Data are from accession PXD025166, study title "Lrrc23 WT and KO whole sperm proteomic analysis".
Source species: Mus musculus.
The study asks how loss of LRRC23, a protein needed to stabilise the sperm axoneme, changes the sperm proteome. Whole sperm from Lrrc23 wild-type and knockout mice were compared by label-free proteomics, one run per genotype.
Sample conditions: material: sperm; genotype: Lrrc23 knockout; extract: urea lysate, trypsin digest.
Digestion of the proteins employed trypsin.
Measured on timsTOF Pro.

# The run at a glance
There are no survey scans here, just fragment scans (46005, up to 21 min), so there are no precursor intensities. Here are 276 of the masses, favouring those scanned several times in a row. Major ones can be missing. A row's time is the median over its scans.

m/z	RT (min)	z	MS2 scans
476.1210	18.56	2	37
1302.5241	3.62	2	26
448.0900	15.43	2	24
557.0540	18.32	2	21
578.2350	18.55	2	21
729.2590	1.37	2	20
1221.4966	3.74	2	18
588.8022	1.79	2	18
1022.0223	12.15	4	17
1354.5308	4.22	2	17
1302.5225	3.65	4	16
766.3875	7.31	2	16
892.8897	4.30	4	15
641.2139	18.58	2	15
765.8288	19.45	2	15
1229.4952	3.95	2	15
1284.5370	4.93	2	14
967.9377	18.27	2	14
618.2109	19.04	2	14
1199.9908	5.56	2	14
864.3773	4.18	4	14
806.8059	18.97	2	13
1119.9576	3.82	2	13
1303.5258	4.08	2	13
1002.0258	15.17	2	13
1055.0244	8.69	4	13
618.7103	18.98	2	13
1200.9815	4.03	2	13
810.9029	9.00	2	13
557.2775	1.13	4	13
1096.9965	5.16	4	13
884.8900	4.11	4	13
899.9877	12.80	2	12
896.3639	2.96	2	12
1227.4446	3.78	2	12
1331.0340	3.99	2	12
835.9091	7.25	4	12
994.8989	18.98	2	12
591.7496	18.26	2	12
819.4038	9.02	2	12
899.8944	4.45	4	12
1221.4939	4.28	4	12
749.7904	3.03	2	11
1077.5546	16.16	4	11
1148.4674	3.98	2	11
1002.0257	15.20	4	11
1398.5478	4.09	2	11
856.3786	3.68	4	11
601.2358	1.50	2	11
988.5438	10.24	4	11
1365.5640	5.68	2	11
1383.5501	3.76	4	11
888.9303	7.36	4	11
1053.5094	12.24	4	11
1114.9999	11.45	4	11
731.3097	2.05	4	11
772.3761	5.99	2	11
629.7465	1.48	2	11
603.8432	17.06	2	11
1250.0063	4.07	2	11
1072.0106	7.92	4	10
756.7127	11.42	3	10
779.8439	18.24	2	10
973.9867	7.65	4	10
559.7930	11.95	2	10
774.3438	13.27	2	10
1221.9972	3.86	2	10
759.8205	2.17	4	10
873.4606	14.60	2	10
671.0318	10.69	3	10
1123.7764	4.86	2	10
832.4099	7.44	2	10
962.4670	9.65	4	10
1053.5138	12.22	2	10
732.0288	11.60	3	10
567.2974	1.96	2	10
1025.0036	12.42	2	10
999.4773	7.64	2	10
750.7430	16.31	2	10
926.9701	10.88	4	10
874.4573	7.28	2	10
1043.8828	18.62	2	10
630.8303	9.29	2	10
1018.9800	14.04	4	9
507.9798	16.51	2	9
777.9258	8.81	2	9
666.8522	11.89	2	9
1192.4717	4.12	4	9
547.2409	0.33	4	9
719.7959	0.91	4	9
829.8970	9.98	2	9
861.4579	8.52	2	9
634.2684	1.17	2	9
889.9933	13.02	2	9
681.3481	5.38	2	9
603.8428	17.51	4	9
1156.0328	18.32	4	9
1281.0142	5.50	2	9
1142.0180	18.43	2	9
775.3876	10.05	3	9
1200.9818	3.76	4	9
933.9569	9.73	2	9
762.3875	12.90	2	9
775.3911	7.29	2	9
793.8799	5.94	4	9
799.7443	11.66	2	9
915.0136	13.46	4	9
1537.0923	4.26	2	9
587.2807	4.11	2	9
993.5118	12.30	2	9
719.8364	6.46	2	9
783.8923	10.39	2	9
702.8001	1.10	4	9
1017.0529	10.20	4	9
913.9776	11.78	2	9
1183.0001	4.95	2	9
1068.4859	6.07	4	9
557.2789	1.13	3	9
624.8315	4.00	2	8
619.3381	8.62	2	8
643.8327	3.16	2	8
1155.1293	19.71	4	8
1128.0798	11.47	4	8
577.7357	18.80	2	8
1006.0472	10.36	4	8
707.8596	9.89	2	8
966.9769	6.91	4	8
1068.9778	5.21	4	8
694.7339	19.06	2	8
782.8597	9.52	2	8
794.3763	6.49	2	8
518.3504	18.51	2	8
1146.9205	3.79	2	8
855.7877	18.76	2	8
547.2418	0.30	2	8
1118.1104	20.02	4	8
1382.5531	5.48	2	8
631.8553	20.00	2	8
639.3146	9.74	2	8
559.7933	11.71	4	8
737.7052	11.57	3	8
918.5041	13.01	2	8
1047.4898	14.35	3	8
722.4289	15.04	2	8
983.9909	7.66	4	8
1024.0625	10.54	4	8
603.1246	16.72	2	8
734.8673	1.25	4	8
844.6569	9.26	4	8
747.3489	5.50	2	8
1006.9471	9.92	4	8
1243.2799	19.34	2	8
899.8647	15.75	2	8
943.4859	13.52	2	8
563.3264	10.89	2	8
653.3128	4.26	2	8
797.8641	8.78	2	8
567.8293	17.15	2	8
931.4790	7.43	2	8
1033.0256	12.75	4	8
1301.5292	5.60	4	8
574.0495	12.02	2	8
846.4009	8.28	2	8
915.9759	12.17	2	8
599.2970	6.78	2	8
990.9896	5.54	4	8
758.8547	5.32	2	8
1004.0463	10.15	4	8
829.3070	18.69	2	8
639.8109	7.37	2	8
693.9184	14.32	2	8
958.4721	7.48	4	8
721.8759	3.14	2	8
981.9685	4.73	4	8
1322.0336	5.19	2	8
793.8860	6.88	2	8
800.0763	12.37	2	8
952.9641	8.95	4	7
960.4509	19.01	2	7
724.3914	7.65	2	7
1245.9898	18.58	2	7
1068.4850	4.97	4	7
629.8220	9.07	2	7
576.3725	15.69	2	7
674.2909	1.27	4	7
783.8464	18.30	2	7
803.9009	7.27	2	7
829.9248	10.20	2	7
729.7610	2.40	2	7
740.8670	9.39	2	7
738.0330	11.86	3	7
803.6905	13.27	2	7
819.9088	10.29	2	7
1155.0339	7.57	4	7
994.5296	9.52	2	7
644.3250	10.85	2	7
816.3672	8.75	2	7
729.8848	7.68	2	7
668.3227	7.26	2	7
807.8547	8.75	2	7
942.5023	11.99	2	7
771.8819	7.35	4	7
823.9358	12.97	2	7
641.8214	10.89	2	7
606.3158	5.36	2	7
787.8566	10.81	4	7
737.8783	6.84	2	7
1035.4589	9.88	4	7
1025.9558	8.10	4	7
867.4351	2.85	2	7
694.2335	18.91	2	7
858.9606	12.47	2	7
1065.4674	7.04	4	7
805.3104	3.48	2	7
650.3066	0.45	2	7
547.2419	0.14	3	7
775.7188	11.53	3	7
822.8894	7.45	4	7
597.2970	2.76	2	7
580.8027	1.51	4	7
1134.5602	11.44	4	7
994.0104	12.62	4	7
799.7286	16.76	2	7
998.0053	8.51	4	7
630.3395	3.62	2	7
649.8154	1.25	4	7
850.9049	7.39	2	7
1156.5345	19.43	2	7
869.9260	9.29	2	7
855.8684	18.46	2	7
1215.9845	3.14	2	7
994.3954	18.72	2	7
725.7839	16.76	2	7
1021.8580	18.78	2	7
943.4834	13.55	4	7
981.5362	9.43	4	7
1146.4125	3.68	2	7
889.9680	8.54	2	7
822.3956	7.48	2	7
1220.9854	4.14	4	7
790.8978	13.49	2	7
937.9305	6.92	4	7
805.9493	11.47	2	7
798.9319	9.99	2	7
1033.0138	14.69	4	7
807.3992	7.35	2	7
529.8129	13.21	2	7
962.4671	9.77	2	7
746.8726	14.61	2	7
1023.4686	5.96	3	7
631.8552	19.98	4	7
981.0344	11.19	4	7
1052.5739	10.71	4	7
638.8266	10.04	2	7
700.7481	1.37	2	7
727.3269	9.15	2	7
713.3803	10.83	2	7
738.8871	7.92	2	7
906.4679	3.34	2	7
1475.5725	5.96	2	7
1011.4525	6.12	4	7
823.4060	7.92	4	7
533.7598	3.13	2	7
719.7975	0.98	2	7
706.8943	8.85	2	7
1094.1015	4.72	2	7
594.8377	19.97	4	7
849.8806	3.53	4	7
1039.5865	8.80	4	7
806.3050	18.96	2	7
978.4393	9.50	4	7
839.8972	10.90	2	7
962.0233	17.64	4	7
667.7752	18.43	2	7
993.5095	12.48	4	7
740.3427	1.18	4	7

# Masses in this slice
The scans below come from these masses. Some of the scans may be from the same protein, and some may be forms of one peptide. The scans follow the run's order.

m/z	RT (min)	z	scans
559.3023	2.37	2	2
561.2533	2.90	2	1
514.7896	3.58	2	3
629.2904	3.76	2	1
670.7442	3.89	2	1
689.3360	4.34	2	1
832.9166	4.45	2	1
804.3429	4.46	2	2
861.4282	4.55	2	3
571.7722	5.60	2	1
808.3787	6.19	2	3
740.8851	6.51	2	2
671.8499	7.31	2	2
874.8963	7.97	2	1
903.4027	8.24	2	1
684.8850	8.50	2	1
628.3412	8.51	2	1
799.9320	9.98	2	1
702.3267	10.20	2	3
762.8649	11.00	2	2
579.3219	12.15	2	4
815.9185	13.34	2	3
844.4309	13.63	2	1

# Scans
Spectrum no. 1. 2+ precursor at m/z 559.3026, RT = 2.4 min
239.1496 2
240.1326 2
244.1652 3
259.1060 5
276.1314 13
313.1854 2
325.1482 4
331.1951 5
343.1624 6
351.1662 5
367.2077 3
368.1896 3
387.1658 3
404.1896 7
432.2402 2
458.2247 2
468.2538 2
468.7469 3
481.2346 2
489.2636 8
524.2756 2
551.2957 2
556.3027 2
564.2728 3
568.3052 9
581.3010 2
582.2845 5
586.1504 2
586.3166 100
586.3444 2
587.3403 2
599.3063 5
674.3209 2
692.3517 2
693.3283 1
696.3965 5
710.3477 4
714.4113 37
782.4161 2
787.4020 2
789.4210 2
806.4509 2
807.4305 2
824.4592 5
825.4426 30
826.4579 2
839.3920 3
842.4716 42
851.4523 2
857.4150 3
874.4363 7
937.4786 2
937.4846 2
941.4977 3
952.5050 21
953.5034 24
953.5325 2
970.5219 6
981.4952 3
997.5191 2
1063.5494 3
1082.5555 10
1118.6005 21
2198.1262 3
Putative peptide: FQQKPGTSPK (0.99)
Annotated peaks: y2 = 244.1652; b2-NH3 = 259.1060; b2 = 276.1314; y3-H2O = 313.1854; y3 = 331.1951; b3-NH3 = 387.1658; b3 = 404.1896; y4 = 432.2402; y5 = 489.2636; y6-H2O = 568.3052; y6 = 586.3166; y7-H2O = 696.3965; y7 = 714.4113; b7 = 787.4020; y8-H2O = 824.4592; y8-NH3 = 825.4426; y8 = 842.4716; b8-NH3 = 857.4150; b8 = 874.4363; y9-H2O = 952.5050; y9-NH3 = 953.5034; y9 = 970.5219

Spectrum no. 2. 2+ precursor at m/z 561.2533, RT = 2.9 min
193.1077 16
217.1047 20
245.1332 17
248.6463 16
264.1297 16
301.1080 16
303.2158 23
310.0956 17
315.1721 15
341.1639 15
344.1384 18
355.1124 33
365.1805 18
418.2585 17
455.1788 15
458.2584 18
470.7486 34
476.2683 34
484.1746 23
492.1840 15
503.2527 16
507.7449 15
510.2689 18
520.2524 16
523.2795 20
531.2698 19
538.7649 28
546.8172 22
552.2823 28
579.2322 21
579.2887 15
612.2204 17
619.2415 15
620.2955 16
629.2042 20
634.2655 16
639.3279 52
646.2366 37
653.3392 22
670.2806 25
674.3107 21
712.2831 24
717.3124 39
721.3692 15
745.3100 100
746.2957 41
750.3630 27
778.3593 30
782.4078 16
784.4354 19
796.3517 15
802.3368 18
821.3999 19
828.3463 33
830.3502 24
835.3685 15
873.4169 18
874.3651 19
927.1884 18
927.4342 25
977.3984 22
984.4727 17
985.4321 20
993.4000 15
Putative peptide: (cam)-HC(cam)QYVTEK (0.85)
Annotated peaks: b2 = 355.1124; a3 = 455.1788; y4-H2O = 458.2584; y4 = 476.2683; b4-NH3 = 629.2042; y5 = 639.3279; b4 = 646.2366; a5 = 717.3124; b5 = 745.3100; y6-NH3 = 750.3630; b6-H2O = 828.3463; y7 = 927.4342

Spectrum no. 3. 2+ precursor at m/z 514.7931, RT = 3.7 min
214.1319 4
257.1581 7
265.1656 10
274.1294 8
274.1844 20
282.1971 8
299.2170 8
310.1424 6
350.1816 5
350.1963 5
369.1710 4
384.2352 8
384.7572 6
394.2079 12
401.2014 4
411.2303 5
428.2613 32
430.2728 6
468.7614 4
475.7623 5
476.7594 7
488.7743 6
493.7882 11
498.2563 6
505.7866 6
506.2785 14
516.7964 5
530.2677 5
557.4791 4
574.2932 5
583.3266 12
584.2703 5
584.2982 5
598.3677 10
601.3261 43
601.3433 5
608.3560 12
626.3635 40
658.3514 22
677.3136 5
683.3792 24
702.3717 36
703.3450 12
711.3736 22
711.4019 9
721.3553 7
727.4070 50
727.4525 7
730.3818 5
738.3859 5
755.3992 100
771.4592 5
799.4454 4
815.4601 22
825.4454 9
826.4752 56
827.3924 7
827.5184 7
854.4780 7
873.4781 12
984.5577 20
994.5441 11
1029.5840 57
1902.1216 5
Putative peptide: (cam)-RLTPTEVR (0.90)
Annotated peaks: b1 = 214.1319; y2-NH3 = 257.1581; y2 = 274.1844; a2 = 299.2170; b3-NH3 = 411.2303; b3 = 428.2613; prec-H2O++ = 505.7866; prec-NH3++ = 506.2785; y5-H2O = 583.3266; y5-NH3 = 584.2982; a5 = 598.3677; y5 = 601.3261; b5-H2O = 608.3560; b5 = 626.3635; y6 = 702.3717; a6 = 727.4070; b6-NH3 = 738.3859; b6 = 755.3992; y7 = 815.4601; a7 = 826.4752; b7 = 854.4780

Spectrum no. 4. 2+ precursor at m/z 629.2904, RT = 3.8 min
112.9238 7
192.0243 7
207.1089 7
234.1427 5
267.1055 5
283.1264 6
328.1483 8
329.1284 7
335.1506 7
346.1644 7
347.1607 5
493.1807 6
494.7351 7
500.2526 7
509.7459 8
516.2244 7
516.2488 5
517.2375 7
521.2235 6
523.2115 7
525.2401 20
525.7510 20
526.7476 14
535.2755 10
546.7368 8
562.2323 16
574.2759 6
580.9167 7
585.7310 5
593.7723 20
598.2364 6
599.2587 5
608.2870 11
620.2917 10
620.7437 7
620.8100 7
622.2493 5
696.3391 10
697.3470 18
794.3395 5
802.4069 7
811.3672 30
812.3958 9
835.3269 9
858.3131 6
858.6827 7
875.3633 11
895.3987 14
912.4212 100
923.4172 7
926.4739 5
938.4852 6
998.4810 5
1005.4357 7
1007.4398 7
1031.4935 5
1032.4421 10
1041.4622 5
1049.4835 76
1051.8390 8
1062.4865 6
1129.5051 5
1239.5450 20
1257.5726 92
Putative peptide: AHHTDC(cam)TFIR (0.99)
Annotated peaks: b3-H2O = 328.1483; b3 = 346.1644; y8-H2O++ = 516.2488; y8++ = 525.2401; b5 = 562.2323; y9++ = 593.7723; prec-H2O++ = 620.2917; y5 = 696.3391; y6-NH3 = 794.3395; y6 = 811.3672; y7-NH3 = 895.3987; y7 = 912.4212; y8-NH3 = 1032.4421; y8 = 1049.4835; prec = 1257.5726

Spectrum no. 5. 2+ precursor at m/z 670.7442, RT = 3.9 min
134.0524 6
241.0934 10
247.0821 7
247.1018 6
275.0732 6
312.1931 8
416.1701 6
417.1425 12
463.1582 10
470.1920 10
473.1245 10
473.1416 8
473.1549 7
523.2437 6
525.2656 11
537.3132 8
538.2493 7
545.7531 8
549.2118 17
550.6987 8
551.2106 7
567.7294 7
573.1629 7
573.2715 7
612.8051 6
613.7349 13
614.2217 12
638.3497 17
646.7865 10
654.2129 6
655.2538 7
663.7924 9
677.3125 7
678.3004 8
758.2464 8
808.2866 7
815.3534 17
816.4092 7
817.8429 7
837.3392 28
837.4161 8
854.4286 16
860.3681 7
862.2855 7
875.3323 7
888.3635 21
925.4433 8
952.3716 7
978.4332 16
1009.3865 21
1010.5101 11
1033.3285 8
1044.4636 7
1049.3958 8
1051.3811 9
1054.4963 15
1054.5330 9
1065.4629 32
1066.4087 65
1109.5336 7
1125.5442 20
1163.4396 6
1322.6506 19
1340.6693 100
Putative peptide: NC(cam)GGDC(cam)KPC(cam)IC(cam) (0.99)
Annotated peaks: a2 = 247.0821; y4 = 549.2118; y10++ = 613.7349; y5 = 677.3125; y6 = 837.3392; y7 = 952.3716; y8 = 1009.3865; y9-NH3 = 1049.3958; y9 = 1066.4087

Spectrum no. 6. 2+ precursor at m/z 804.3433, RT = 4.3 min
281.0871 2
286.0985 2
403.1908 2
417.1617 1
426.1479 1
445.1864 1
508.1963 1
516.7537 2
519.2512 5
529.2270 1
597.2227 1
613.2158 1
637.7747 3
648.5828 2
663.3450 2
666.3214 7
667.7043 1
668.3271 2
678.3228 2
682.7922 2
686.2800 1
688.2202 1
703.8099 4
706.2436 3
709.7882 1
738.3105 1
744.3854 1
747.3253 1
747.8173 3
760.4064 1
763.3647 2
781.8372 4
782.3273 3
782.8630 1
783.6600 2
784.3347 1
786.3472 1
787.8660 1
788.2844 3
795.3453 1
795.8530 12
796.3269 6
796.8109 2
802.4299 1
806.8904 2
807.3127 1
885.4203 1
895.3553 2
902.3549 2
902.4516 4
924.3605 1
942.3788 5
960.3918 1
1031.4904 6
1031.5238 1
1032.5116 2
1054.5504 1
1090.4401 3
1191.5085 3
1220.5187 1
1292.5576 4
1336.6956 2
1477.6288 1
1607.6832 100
Putative peptide: (cam)-GSNTC(cam)EVHFENTR (0.80)
Annotated peaks: y4 = 519.2512; y10-H2O++ = 637.7747; y5 = 666.3214; y11++ = 703.8099; b6 = 706.2436; y12-H2O++ = 738.3105; y12++ = 747.3253; y6-NH3 = 786.3472; b7-NH3 = 788.2844; prec-H2O++ = 795.3453; y7-NH3 = 885.4203; y7 = 902.4516; b8-H2O = 924.3605; b8 = 942.3788; y8 = 1031.4904; y9 = 1191.5085; y10 = 1292.5576; prec = 1607.6832

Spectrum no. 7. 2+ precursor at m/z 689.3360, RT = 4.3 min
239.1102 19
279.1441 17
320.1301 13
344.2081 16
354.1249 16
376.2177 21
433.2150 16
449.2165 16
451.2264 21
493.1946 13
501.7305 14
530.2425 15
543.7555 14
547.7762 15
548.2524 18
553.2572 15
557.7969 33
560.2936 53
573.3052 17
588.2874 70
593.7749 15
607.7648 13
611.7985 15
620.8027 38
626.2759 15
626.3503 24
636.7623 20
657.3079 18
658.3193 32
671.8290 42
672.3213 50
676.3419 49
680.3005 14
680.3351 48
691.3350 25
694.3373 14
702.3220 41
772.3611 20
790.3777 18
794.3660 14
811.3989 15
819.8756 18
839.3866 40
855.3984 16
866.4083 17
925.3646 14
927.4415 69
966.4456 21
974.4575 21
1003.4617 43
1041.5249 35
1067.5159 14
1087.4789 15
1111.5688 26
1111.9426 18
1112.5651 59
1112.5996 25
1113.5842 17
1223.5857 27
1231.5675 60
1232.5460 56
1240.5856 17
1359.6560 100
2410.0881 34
Putative peptide: HEALHNHYTQK (0.99)
Annotated peaks: a2 = 239.1102; b3-H2O = 320.1301; y3 = 376.2177; b4-H2O = 433.2150; b4 = 451.2264; b8++ = 501.7305; y9-NH3++ = 547.7762; a5 = 560.2936; b5 = 588.2874; b10-NH3++ = 607.7648; y10-H2O++ = 611.7985; y10++ = 620.8027; y5-H2O = 658.3193; y5 = 676.3419; prec-H2O++ = 680.3351; b6 = 702.3220; y6-H2O = 772.3611; y6 = 790.3777; b7 = 839.3866; y7 = 927.4415; y9 = 1111.5688; y10-NH3 = 1223.5857; b10 = 1231.5675; y10 = 1240.5856

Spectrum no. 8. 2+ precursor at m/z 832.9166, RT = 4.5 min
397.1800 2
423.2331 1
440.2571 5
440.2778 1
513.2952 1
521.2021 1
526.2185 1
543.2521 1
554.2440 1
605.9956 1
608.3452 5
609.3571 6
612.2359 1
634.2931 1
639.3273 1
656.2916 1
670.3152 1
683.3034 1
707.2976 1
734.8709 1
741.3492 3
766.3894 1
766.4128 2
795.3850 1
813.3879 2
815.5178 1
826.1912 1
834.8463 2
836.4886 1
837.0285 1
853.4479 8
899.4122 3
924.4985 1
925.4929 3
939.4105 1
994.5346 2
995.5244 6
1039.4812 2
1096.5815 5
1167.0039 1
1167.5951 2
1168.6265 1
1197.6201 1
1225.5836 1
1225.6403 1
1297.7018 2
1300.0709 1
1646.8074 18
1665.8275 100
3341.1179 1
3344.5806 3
Putative peptide: TPGNQATAASGTPAPPAR (0.90)
Annotated peaks: internal-PGNQ = 397.1800; y4-NH3 = 423.2331; y4 = 440.2571; y6 = 608.3452; y14-H2O++ = 639.3273; b7 = 670.3152; b8 = 741.3492; y8 = 766.4128; y9 = 853.4479; b10 = 899.4122; y10 = 924.4985; b11-NH3 = 939.4105; y11 = 995.5244; b12-H2O = 1039.4812; y12 = 1096.5815; y13 = 1167.5951; b14 = 1225.5836

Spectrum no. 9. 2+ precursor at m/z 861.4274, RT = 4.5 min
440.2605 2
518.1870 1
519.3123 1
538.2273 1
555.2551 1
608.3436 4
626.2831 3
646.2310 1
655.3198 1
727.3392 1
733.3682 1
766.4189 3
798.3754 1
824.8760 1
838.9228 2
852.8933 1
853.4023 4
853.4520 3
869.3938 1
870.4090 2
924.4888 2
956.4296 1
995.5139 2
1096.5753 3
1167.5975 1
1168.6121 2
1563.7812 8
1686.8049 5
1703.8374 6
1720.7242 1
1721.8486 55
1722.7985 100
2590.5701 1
Compared with scan 8, the neutral mass is about 57.02 Da heavier. The peaks in common include scan 8's y4, y6, y8, y9, y10, y11, y12 and y13. Moved by the same mass: scan 8's b7 to 727.3392, b8 to 798.3754, b10 to 956.4296.
Putative peptide: (cam)-TPGNQATAASGTPAPPAR (0.85)
Annotated peaks: y4 = 440.2605; b5-NH3 = 538.2273; b5 = 555.2551; y6 = 608.3436; b6 = 626.2831; b7 = 727.3392; y8 = 766.4189; b8 = 798.3754; y9 = 853.4520; b9 = 869.3938; y10 = 924.4888; b10 = 956.4296; y11 = 995.5139; y12 = 1096.5753; y13 = 1167.5975; y17 = 1563.7812; prec = 1721.8486

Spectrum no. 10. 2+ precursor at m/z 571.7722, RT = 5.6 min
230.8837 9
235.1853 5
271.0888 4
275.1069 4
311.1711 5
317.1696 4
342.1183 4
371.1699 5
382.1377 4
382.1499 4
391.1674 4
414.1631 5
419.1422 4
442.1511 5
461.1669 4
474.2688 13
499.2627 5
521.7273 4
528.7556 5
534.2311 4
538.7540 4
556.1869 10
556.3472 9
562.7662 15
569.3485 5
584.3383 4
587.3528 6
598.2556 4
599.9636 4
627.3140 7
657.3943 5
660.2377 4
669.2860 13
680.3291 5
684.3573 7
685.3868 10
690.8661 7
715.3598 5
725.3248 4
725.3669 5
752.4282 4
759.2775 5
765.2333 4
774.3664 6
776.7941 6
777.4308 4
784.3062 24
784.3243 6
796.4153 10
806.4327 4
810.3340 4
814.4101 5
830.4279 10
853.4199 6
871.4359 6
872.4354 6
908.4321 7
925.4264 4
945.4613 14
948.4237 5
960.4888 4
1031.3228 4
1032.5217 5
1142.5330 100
Putative peptide: QS(-h2o)DENLDLAR (0.85)
Annotated peaks: a4 = 414.1631; b4 = 442.1511; y4 = 474.2688; prec-H2O++ = 562.7662; y5-H2O = 569.3485; y5 = 587.3528; b6 = 669.2860; y6-NH3 = 684.3573; b7 = 784.3062; y7 = 830.4279; y8 = 945.4613

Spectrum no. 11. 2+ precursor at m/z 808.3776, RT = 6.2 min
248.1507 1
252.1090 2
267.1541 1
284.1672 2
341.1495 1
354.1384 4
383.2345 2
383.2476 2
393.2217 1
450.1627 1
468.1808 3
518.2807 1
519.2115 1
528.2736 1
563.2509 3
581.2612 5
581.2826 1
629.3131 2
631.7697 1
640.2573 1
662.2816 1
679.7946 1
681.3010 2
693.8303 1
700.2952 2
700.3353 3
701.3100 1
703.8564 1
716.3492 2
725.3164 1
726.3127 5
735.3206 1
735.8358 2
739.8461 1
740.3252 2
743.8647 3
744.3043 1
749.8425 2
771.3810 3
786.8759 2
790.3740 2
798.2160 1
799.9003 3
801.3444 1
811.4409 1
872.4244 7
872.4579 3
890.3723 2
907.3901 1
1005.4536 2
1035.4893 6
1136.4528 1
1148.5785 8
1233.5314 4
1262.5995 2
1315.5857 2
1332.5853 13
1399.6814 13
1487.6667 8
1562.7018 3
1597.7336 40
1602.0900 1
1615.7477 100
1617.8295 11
Putative peptide: ESHNLYTC(cam)EVVHK (0.99)
Annotated peaks: y2 = 284.1672; b3 = 354.1384; y3 = 383.2345; b4-H2O = 450.1627; b4 = 468.1808; b5-H2O = 563.2509; b5 = 581.2612; y11++ = 700.3353; b6-H2O = 726.3127; b12++ = 735.3206; y12++ = 743.8647; y6 = 771.3810; y7 = 872.4244; y8 = 1035.4893; y9 = 1148.5785; b10 = 1233.5314; y10 = 1262.5995; b11-NH3 = 1315.5857; b11 = 1332.5853; y11 = 1399.6814; prec = 1615.7477

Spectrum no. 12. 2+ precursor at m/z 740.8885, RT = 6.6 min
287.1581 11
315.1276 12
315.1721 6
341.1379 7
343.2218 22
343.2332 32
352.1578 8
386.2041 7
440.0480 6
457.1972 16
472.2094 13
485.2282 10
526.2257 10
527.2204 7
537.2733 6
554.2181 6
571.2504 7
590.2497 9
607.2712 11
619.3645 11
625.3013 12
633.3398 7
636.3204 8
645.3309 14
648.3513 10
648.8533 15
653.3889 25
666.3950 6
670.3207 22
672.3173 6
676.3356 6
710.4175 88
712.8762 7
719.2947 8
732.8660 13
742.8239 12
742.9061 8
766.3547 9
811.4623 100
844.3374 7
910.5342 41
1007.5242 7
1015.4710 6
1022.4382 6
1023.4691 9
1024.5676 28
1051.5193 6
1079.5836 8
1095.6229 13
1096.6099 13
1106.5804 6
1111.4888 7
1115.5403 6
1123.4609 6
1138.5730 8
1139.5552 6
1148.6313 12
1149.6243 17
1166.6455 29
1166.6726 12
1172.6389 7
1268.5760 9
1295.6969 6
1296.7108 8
Putative peptide: (cam)-GAEAANVTGPGGVPVK (0.65)
Annotated peaks: b3 = 315.1276; y3 = 343.2332; internal-ANVT = 386.2041; b5 = 457.1972; b6-NH3 = 554.2181; b6 = 571.2504; y14++ = 648.3513; y14++ 13C = 648.8533; y7 = 653.3889; b7 = 670.3207; y8 = 710.4175; y9 = 811.4623; y10 = 910.5342; b12-NH3 = 1022.4382; y11 = 1024.5676; y12 = 1095.6229; y13-H2O = 1148.6313; y13-NH3 = 1149.6243; y13 = 1166.6455; y14 = 1295.6969; y14 13C = 1296.7108

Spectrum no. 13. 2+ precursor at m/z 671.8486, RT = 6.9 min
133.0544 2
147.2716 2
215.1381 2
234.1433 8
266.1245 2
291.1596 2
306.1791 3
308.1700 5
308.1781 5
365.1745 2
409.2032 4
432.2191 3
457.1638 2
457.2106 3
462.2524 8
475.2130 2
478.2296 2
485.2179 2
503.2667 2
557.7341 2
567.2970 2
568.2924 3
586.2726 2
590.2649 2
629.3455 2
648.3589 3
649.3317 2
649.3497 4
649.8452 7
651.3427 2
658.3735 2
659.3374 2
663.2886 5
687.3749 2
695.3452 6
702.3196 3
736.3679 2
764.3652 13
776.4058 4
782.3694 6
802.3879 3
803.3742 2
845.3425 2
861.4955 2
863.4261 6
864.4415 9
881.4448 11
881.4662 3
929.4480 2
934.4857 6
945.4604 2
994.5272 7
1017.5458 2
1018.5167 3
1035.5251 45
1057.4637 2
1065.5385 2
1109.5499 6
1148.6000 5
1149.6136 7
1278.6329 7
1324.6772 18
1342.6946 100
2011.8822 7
Putative peptide: H(cam)LTSAQSVLDSK (0.50); else (cam)-HLTSAQSVLDSK (0.35)
Annotated peaks under the best match: y2 = 234.1433; b2 = 308.1700; b8-H2O++ = 432.2191; y4 = 462.2524; b4-H2O = 478.2296; b5 = 567.2970; y6 = 648.3589; b6 = 695.3452; b7-H2O = 764.3652; y7 = 776.4058; b7 = 782.3694; b8-H2O = 863.4261; b8 = 881.4448; y9 = 934.4857; b9 = 994.5272; y10-NH3 = 1018.5167; y10 = 1035.5251; b10 = 1109.5499; y11 = 1148.6000; prec = 1342.6946

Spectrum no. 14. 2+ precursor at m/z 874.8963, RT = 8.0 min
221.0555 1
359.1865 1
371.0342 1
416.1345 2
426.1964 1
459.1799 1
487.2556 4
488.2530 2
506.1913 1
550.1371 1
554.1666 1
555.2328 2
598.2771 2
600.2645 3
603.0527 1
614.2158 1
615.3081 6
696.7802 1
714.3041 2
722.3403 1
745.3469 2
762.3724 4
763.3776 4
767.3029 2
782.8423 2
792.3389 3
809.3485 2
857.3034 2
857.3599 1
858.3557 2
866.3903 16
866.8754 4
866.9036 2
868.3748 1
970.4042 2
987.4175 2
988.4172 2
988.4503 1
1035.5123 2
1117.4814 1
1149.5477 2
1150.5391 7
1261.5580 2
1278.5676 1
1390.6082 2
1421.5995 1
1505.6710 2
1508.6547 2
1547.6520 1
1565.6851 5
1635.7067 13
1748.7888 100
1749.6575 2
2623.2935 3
Putative peptide: IAGDNENC(cam)LFQQDPK (0.99)
Annotated peaks: y3 = 359.1865; y4 = 487.2556; y5-NH3 = 598.2771; b6 = 600.2645; y5 = 615.3081; b7 = 714.3041; y6-NH3 = 745.3469; y6 = 762.3724; y13++ = 782.8423; y14-H2O++ = 809.3485; b8-NH3 = 857.3034; prec-NH3++ = 866.3903; b9-NH3 = 970.4042; b9 = 987.4175; b9 13C = 988.4172; y8 = 1035.5123; b10-NH3 = 1117.4814; y9 = 1149.5477; y10-NH3 = 1261.5580; y10 = 1278.5676; b12 = 1390.6082; y13-NH3 = 1547.6520; y14 = 1635.7067; prec = 1748.7888

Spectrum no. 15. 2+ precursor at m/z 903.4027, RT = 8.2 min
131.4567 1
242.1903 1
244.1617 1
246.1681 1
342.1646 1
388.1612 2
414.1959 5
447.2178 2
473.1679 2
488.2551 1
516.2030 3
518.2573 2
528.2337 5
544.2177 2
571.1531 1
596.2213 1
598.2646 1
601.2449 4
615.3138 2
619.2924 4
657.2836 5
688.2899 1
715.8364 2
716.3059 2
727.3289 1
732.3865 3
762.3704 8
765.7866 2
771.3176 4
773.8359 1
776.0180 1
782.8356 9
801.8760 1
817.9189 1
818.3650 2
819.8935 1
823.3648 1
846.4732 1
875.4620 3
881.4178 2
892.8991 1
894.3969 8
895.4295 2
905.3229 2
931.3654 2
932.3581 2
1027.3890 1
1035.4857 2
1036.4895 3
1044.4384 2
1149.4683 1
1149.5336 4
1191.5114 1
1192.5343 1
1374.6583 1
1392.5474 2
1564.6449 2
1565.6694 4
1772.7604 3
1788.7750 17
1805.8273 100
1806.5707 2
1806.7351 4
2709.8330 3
Against scan 14, this peptide measures about 57.01 Da heavier. The peaks in common include scan 14's y5, y6, y9 and y13++. Shifted by that mass: scan 14's b6 to 657.2836, b7 to 771.3176, b9 to 1044.4384.
Putative peptide: (cam)-IAGDNENC(cam)LFQQDPK (0.90)
Annotated peaks: y2 = 244.1617; y3-NH3 = 342.1646; internal-NC(cam)L = 388.1612; b4 = 414.1959; y8++ = 518.2573; b5 = 528.2337; y5 = 615.3138; b6 = 657.2836; y11-NH3++ = 688.2899; y6 = 762.3704; b7 = 771.3176; y13-H2O++ = 773.8359; y13++ = 782.8356; y14++ = 818.3650; y7 = 875.4620; prec-H2O++ = 894.3969; b8 = 931.3654; y8 = 1035.4857; y8 13C = 1036.4895; b9 = 1044.4384; y9 = 1149.5336; b10 = 1191.5114; y13 = 1564.6449

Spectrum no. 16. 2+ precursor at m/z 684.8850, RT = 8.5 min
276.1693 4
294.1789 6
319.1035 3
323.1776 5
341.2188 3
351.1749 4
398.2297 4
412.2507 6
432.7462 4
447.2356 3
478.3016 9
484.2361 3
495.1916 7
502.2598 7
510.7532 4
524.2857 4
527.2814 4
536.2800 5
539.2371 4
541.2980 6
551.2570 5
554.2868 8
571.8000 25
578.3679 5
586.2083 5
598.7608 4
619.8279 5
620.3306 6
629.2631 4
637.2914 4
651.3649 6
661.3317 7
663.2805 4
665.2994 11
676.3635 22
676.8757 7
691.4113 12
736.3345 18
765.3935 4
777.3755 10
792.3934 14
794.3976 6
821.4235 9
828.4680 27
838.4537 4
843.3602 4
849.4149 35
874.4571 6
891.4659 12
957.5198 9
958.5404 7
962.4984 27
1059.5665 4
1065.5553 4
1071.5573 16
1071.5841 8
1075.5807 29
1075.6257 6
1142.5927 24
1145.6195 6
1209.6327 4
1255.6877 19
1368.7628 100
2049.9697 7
Putative peptide: ILANEHNVALFK (0.99)
Annotated peaks: y2-H2O = 276.1693; y2 = 294.1789; internal-HNV = 351.1749; b4 = 412.2507; y4 = 478.3016; internal-NEHN = 495.1916; y9-H2O++ = 527.2814; y9++ = 536.2800; b5 = 541.2980; y10++ = 571.8000; y11-NH3++ = 619.8279; y11-NH3++ 13C = 620.3306; b6-NH3 = 661.3317; prec-NH3++ = 676.3635; y6 = 691.4113; b7 = 792.3934; y7 = 828.4680; b8 = 891.4659; y8 = 957.5198; b9 = 962.4984; y9 = 1071.5573; b10 = 1075.5807; y10 = 1142.5927; y11 = 1255.6877; prec = 1368.7628

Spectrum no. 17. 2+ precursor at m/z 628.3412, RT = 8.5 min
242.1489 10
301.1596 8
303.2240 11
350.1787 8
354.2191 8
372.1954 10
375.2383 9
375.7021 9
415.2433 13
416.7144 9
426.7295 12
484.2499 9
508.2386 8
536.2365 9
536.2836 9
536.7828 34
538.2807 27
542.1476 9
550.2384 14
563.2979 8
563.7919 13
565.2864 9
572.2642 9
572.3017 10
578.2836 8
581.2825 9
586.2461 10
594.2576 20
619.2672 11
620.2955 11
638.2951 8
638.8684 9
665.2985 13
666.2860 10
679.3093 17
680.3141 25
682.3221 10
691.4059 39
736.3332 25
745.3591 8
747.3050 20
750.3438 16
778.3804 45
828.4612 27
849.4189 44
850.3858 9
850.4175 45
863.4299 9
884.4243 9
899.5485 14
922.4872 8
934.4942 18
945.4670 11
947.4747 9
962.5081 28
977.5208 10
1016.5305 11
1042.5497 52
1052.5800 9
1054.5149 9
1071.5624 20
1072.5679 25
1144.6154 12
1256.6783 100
Relative to scan 16, the neutral mass is about 113.09 Da lighter. Shared peaks include scan 16's y6, y7, y9 and y9++. Shifted by that mass: that scan's b7 to 679.3093 (b6 here), b8 to 778.3804 (b7 here), b9 to 849.4189 (b8 here), b10 to 962.5081 (b9 here).
Putative peptide: LANEHNVALFK (0.99)
Annotated peaks: y9++ = 536.2836; y10-NH3++ = 563.2979; b6 = 679.3093; y6 = 691.4059; b7 = 778.3804; y7 = 828.4612; b8 = 849.4189; b8 13C = 850.4175; b9-NH3 = 945.4670; b9 = 962.5081; y9-NH3 = 1054.5149; y9 = 1071.5624; y9 13C = 1072.5679

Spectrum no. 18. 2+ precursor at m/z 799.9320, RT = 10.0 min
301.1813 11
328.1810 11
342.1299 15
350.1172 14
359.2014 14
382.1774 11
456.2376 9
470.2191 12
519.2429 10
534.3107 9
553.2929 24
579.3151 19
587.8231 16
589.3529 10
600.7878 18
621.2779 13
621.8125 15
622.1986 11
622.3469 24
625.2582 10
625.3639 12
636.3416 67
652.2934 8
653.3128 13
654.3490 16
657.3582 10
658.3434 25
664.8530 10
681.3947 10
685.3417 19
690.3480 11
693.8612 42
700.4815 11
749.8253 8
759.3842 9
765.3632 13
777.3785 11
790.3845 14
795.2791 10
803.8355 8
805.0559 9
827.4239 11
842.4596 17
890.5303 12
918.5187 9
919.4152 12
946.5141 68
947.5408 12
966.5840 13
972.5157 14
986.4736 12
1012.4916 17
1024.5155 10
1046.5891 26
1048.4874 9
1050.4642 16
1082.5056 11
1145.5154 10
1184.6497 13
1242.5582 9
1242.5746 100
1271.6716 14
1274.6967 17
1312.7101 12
Putative peptide: VLDPEVTQQTVELK (0.90)
Annotated peaks: b3 = 328.1810; internal-DPE = 342.1299; y10-NH3++ = 579.3151; y10++ = 587.8231; y5 = 589.3529; y11++ = 636.3416; y12-NH3++ = 685.3417; y12++ = 693.8612; y8 = 946.5141; y11 = 1271.6716

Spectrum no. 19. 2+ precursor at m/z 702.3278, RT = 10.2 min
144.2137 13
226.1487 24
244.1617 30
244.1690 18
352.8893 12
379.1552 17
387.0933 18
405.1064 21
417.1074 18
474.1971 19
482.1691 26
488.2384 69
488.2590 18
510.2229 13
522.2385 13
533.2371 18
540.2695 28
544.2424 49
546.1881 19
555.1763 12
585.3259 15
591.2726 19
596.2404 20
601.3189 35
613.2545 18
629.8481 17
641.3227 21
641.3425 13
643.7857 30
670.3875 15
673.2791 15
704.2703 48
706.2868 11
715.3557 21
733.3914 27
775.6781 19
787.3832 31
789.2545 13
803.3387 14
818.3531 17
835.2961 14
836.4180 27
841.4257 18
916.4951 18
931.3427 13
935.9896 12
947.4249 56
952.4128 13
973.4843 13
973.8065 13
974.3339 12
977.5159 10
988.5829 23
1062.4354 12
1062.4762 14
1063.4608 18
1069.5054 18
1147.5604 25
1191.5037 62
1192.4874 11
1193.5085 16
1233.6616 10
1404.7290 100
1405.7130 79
Putative peptide: VLEDC(cam)WIEDPK (0.99)
Annotated peaks: y2 = 244.1690; internal-EDC(cam) = 405.1064; y4 = 488.2384; internal-WIED = 544.2424; y5 = 601.3189; y10-H2O++ = 643.7857; y6 = 787.3832; b6 = 803.3387; y7 = 947.4249; y8 = 1062.4762; y9 = 1191.5037

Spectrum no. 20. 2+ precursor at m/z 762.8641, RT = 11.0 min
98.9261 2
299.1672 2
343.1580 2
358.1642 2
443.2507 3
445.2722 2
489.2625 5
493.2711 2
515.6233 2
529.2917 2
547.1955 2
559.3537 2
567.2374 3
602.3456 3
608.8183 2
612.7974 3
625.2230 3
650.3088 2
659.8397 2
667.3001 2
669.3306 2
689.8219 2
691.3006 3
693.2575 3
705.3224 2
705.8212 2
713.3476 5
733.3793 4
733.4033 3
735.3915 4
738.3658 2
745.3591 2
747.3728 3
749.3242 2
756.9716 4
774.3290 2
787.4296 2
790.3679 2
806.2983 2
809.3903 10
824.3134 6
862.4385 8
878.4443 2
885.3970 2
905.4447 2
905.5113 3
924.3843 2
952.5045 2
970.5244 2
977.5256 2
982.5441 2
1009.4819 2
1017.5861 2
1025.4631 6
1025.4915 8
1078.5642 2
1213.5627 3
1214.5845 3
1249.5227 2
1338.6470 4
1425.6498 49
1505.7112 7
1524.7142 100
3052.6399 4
Putative peptide: VPDSTYEMIGGLDK (0.99)
Annotated peaks: internal-GGLD = 343.1580; y5 = 489.2625; y6 = 602.3456; y7 = 733.3793; b7-H2O = 774.3290; y8 = 862.4385; y9 = 1025.4915; y11 = 1213.5627; y13 = 1425.6498; prec = 1524.7142

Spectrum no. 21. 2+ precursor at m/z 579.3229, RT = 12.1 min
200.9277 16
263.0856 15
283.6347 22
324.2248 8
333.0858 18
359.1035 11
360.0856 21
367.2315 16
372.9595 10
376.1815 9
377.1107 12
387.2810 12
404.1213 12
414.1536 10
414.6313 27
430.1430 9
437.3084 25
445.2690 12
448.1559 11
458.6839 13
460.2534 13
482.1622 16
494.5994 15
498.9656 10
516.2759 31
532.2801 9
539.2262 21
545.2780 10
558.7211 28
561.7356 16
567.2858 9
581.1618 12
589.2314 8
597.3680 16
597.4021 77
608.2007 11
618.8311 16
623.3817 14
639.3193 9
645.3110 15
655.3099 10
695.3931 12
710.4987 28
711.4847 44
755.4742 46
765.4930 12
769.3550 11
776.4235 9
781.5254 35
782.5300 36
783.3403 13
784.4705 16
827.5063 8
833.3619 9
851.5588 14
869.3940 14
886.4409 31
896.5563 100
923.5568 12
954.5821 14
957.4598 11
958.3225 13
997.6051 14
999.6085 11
Putative peptide: C(cam)TDALPLLVR (0.99)
Annotated peaks: b3-H2O = 359.1035; b3 = 377.1107; b4-H2O = 430.1430; b4 = 448.1559; y5 = 597.4021; y6 = 710.4987; y7 = 781.5254; y8 = 896.5563; y9 = 997.6051

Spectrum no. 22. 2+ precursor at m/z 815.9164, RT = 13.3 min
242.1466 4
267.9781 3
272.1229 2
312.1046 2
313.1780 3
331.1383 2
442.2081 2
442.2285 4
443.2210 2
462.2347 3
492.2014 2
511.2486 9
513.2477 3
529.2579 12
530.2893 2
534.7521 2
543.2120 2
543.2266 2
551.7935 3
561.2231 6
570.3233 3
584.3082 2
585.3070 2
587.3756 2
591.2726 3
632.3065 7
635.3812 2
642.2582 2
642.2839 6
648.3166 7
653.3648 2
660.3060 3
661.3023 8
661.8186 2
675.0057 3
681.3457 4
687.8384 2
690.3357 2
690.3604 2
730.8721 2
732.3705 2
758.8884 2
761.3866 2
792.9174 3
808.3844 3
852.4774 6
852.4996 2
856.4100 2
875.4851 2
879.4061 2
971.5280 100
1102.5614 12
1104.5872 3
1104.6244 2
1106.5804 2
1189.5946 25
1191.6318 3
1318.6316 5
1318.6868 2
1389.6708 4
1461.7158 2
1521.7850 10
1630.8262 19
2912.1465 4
Putative peptide: VAAAESMPLLLEC(cam)AR (0.99)
Annotated peaks: b3 = 242.1466; internal-AAE = 272.1229; b5 = 442.2285; b6-H2O = 511.2486; b6 = 529.2579; y9++ = 551.7935; a7 = 632.3065; b7-H2O = 642.2839; y5 = 648.3166; b7 = 660.3060; y13++ = 730.8721; y6 = 761.3866; y8 = 971.5280; y9 = 1102.5614; y10 = 1189.5946; y11 = 1318.6316; y12 = 1389.6708; prec = 1630.8262

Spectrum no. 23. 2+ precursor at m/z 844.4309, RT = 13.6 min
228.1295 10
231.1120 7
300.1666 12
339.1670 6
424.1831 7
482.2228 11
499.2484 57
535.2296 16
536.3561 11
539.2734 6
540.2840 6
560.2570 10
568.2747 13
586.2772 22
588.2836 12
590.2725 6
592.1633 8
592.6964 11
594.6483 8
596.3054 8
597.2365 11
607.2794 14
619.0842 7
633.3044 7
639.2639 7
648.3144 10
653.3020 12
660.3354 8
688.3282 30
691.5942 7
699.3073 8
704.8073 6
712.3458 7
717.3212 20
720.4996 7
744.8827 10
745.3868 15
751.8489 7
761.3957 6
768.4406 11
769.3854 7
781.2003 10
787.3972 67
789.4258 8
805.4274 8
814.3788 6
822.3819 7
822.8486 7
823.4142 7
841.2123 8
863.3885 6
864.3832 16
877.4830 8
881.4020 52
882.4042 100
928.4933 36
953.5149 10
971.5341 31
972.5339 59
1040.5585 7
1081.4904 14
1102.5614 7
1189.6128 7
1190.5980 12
Putative peptide: (cam)-VAAAESMPLLLEC(cam)AR (0.45); else VAAAE(cam)SMPLLLEC(cam)AR (0.15)
Annotated peaks under the best match: b5 = 499.2484; y4 = 535.2296; b6-H2O = 568.2747; b6 = 586.2772; y5 = 648.3144; b7-H2O = 699.3073; b7 = 717.3212; y6 = 761.3957; b8 = 814.3788; y8-H2O = 953.5149; y8 = 971.5341; b10 = 1040.5585; y9 = 1102.5614; y10 = 1189.6128

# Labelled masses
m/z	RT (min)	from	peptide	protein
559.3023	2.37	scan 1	FQQKPGTSPK	a variant or close relative of Anti-lox-1 15C4 light chain (A0A097PUG4)
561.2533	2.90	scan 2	(cam)-HC(cam)QYVTEK	a variant or close relative of Aldoa
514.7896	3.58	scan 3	(cam)-RLTPTEVR	Psma2
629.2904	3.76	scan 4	AHHTDC(cam)TFIR	Psmc5
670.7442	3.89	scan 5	NC(cam)GGDC(cam)KPC(cam)IC(cam)	-
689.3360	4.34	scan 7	HEALHNHYTQK	Anti-dectin-1 15E2 heavy chain (A0A097PUH2)
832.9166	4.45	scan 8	TPGNQATAASGTPAPPAR	Ybx2
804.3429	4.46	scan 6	(cam)-GSNTC(cam)EVHFENTR (uncertain)	Acad9, if the peptide is right
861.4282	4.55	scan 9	(cam)-TPGNQATAASGTPAPPAR	Ybx2
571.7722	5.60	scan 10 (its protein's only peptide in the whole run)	QS(-h2o)DENLDLAR	Lonp1 (rests on one peptide)
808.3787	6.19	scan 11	ESHNLYTC(cam)EVVHK	-
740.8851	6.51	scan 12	(cam)-GAEAANVTGPGGVPVK (uncertain)	Ybx2, if the peptide is right
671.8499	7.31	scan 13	H(cam)LTSAQSVLDSK (site uncertain)	Ebp
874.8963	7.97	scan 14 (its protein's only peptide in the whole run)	IAGDNENC(cam)LFQQDPK	Cst13 (rests on one peptide)
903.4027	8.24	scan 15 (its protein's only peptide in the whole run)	(cam)-IAGDNENC(cam)LFQQDPK	Cst13 (rests on one peptide)
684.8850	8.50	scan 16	ILANEHNVALFK	Ipo5
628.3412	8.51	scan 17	LANEHNVALFK	Ipo5
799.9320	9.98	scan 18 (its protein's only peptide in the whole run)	VLDPEVTQQTVELK	Ift20 (rests on one peptide)
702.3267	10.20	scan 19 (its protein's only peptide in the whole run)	VLEDC(cam)WIEDPK	Pask (rests on one peptide)
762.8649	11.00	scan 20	VPDSTYEMIGGLDK	Psmc5
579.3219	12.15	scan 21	C(cam)TDALPLLVR	Ipo5
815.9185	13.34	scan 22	VAAAESMPLLLEC(cam)AR	Ipo5
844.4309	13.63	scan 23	(cam)-VAAAESMPLLLEC(cam)AR (only a guess)	Ipo5, if the peptide is right

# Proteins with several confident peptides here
- Scans 4 and 20: 2 peptides of 26S proteasome regulatory subunit 8 (Psmc5, P62196). These scans cover residues 143-156 and 204-213 of its 406 residues.
- Scans 16, 17, 21 and 22: 4 peptides of Importin-5 (Ipo5, Q8BKC5). These scans cover residues 201-212, 721-735 and 944-953 of its 1097 residues. Scan 23 may belong here too.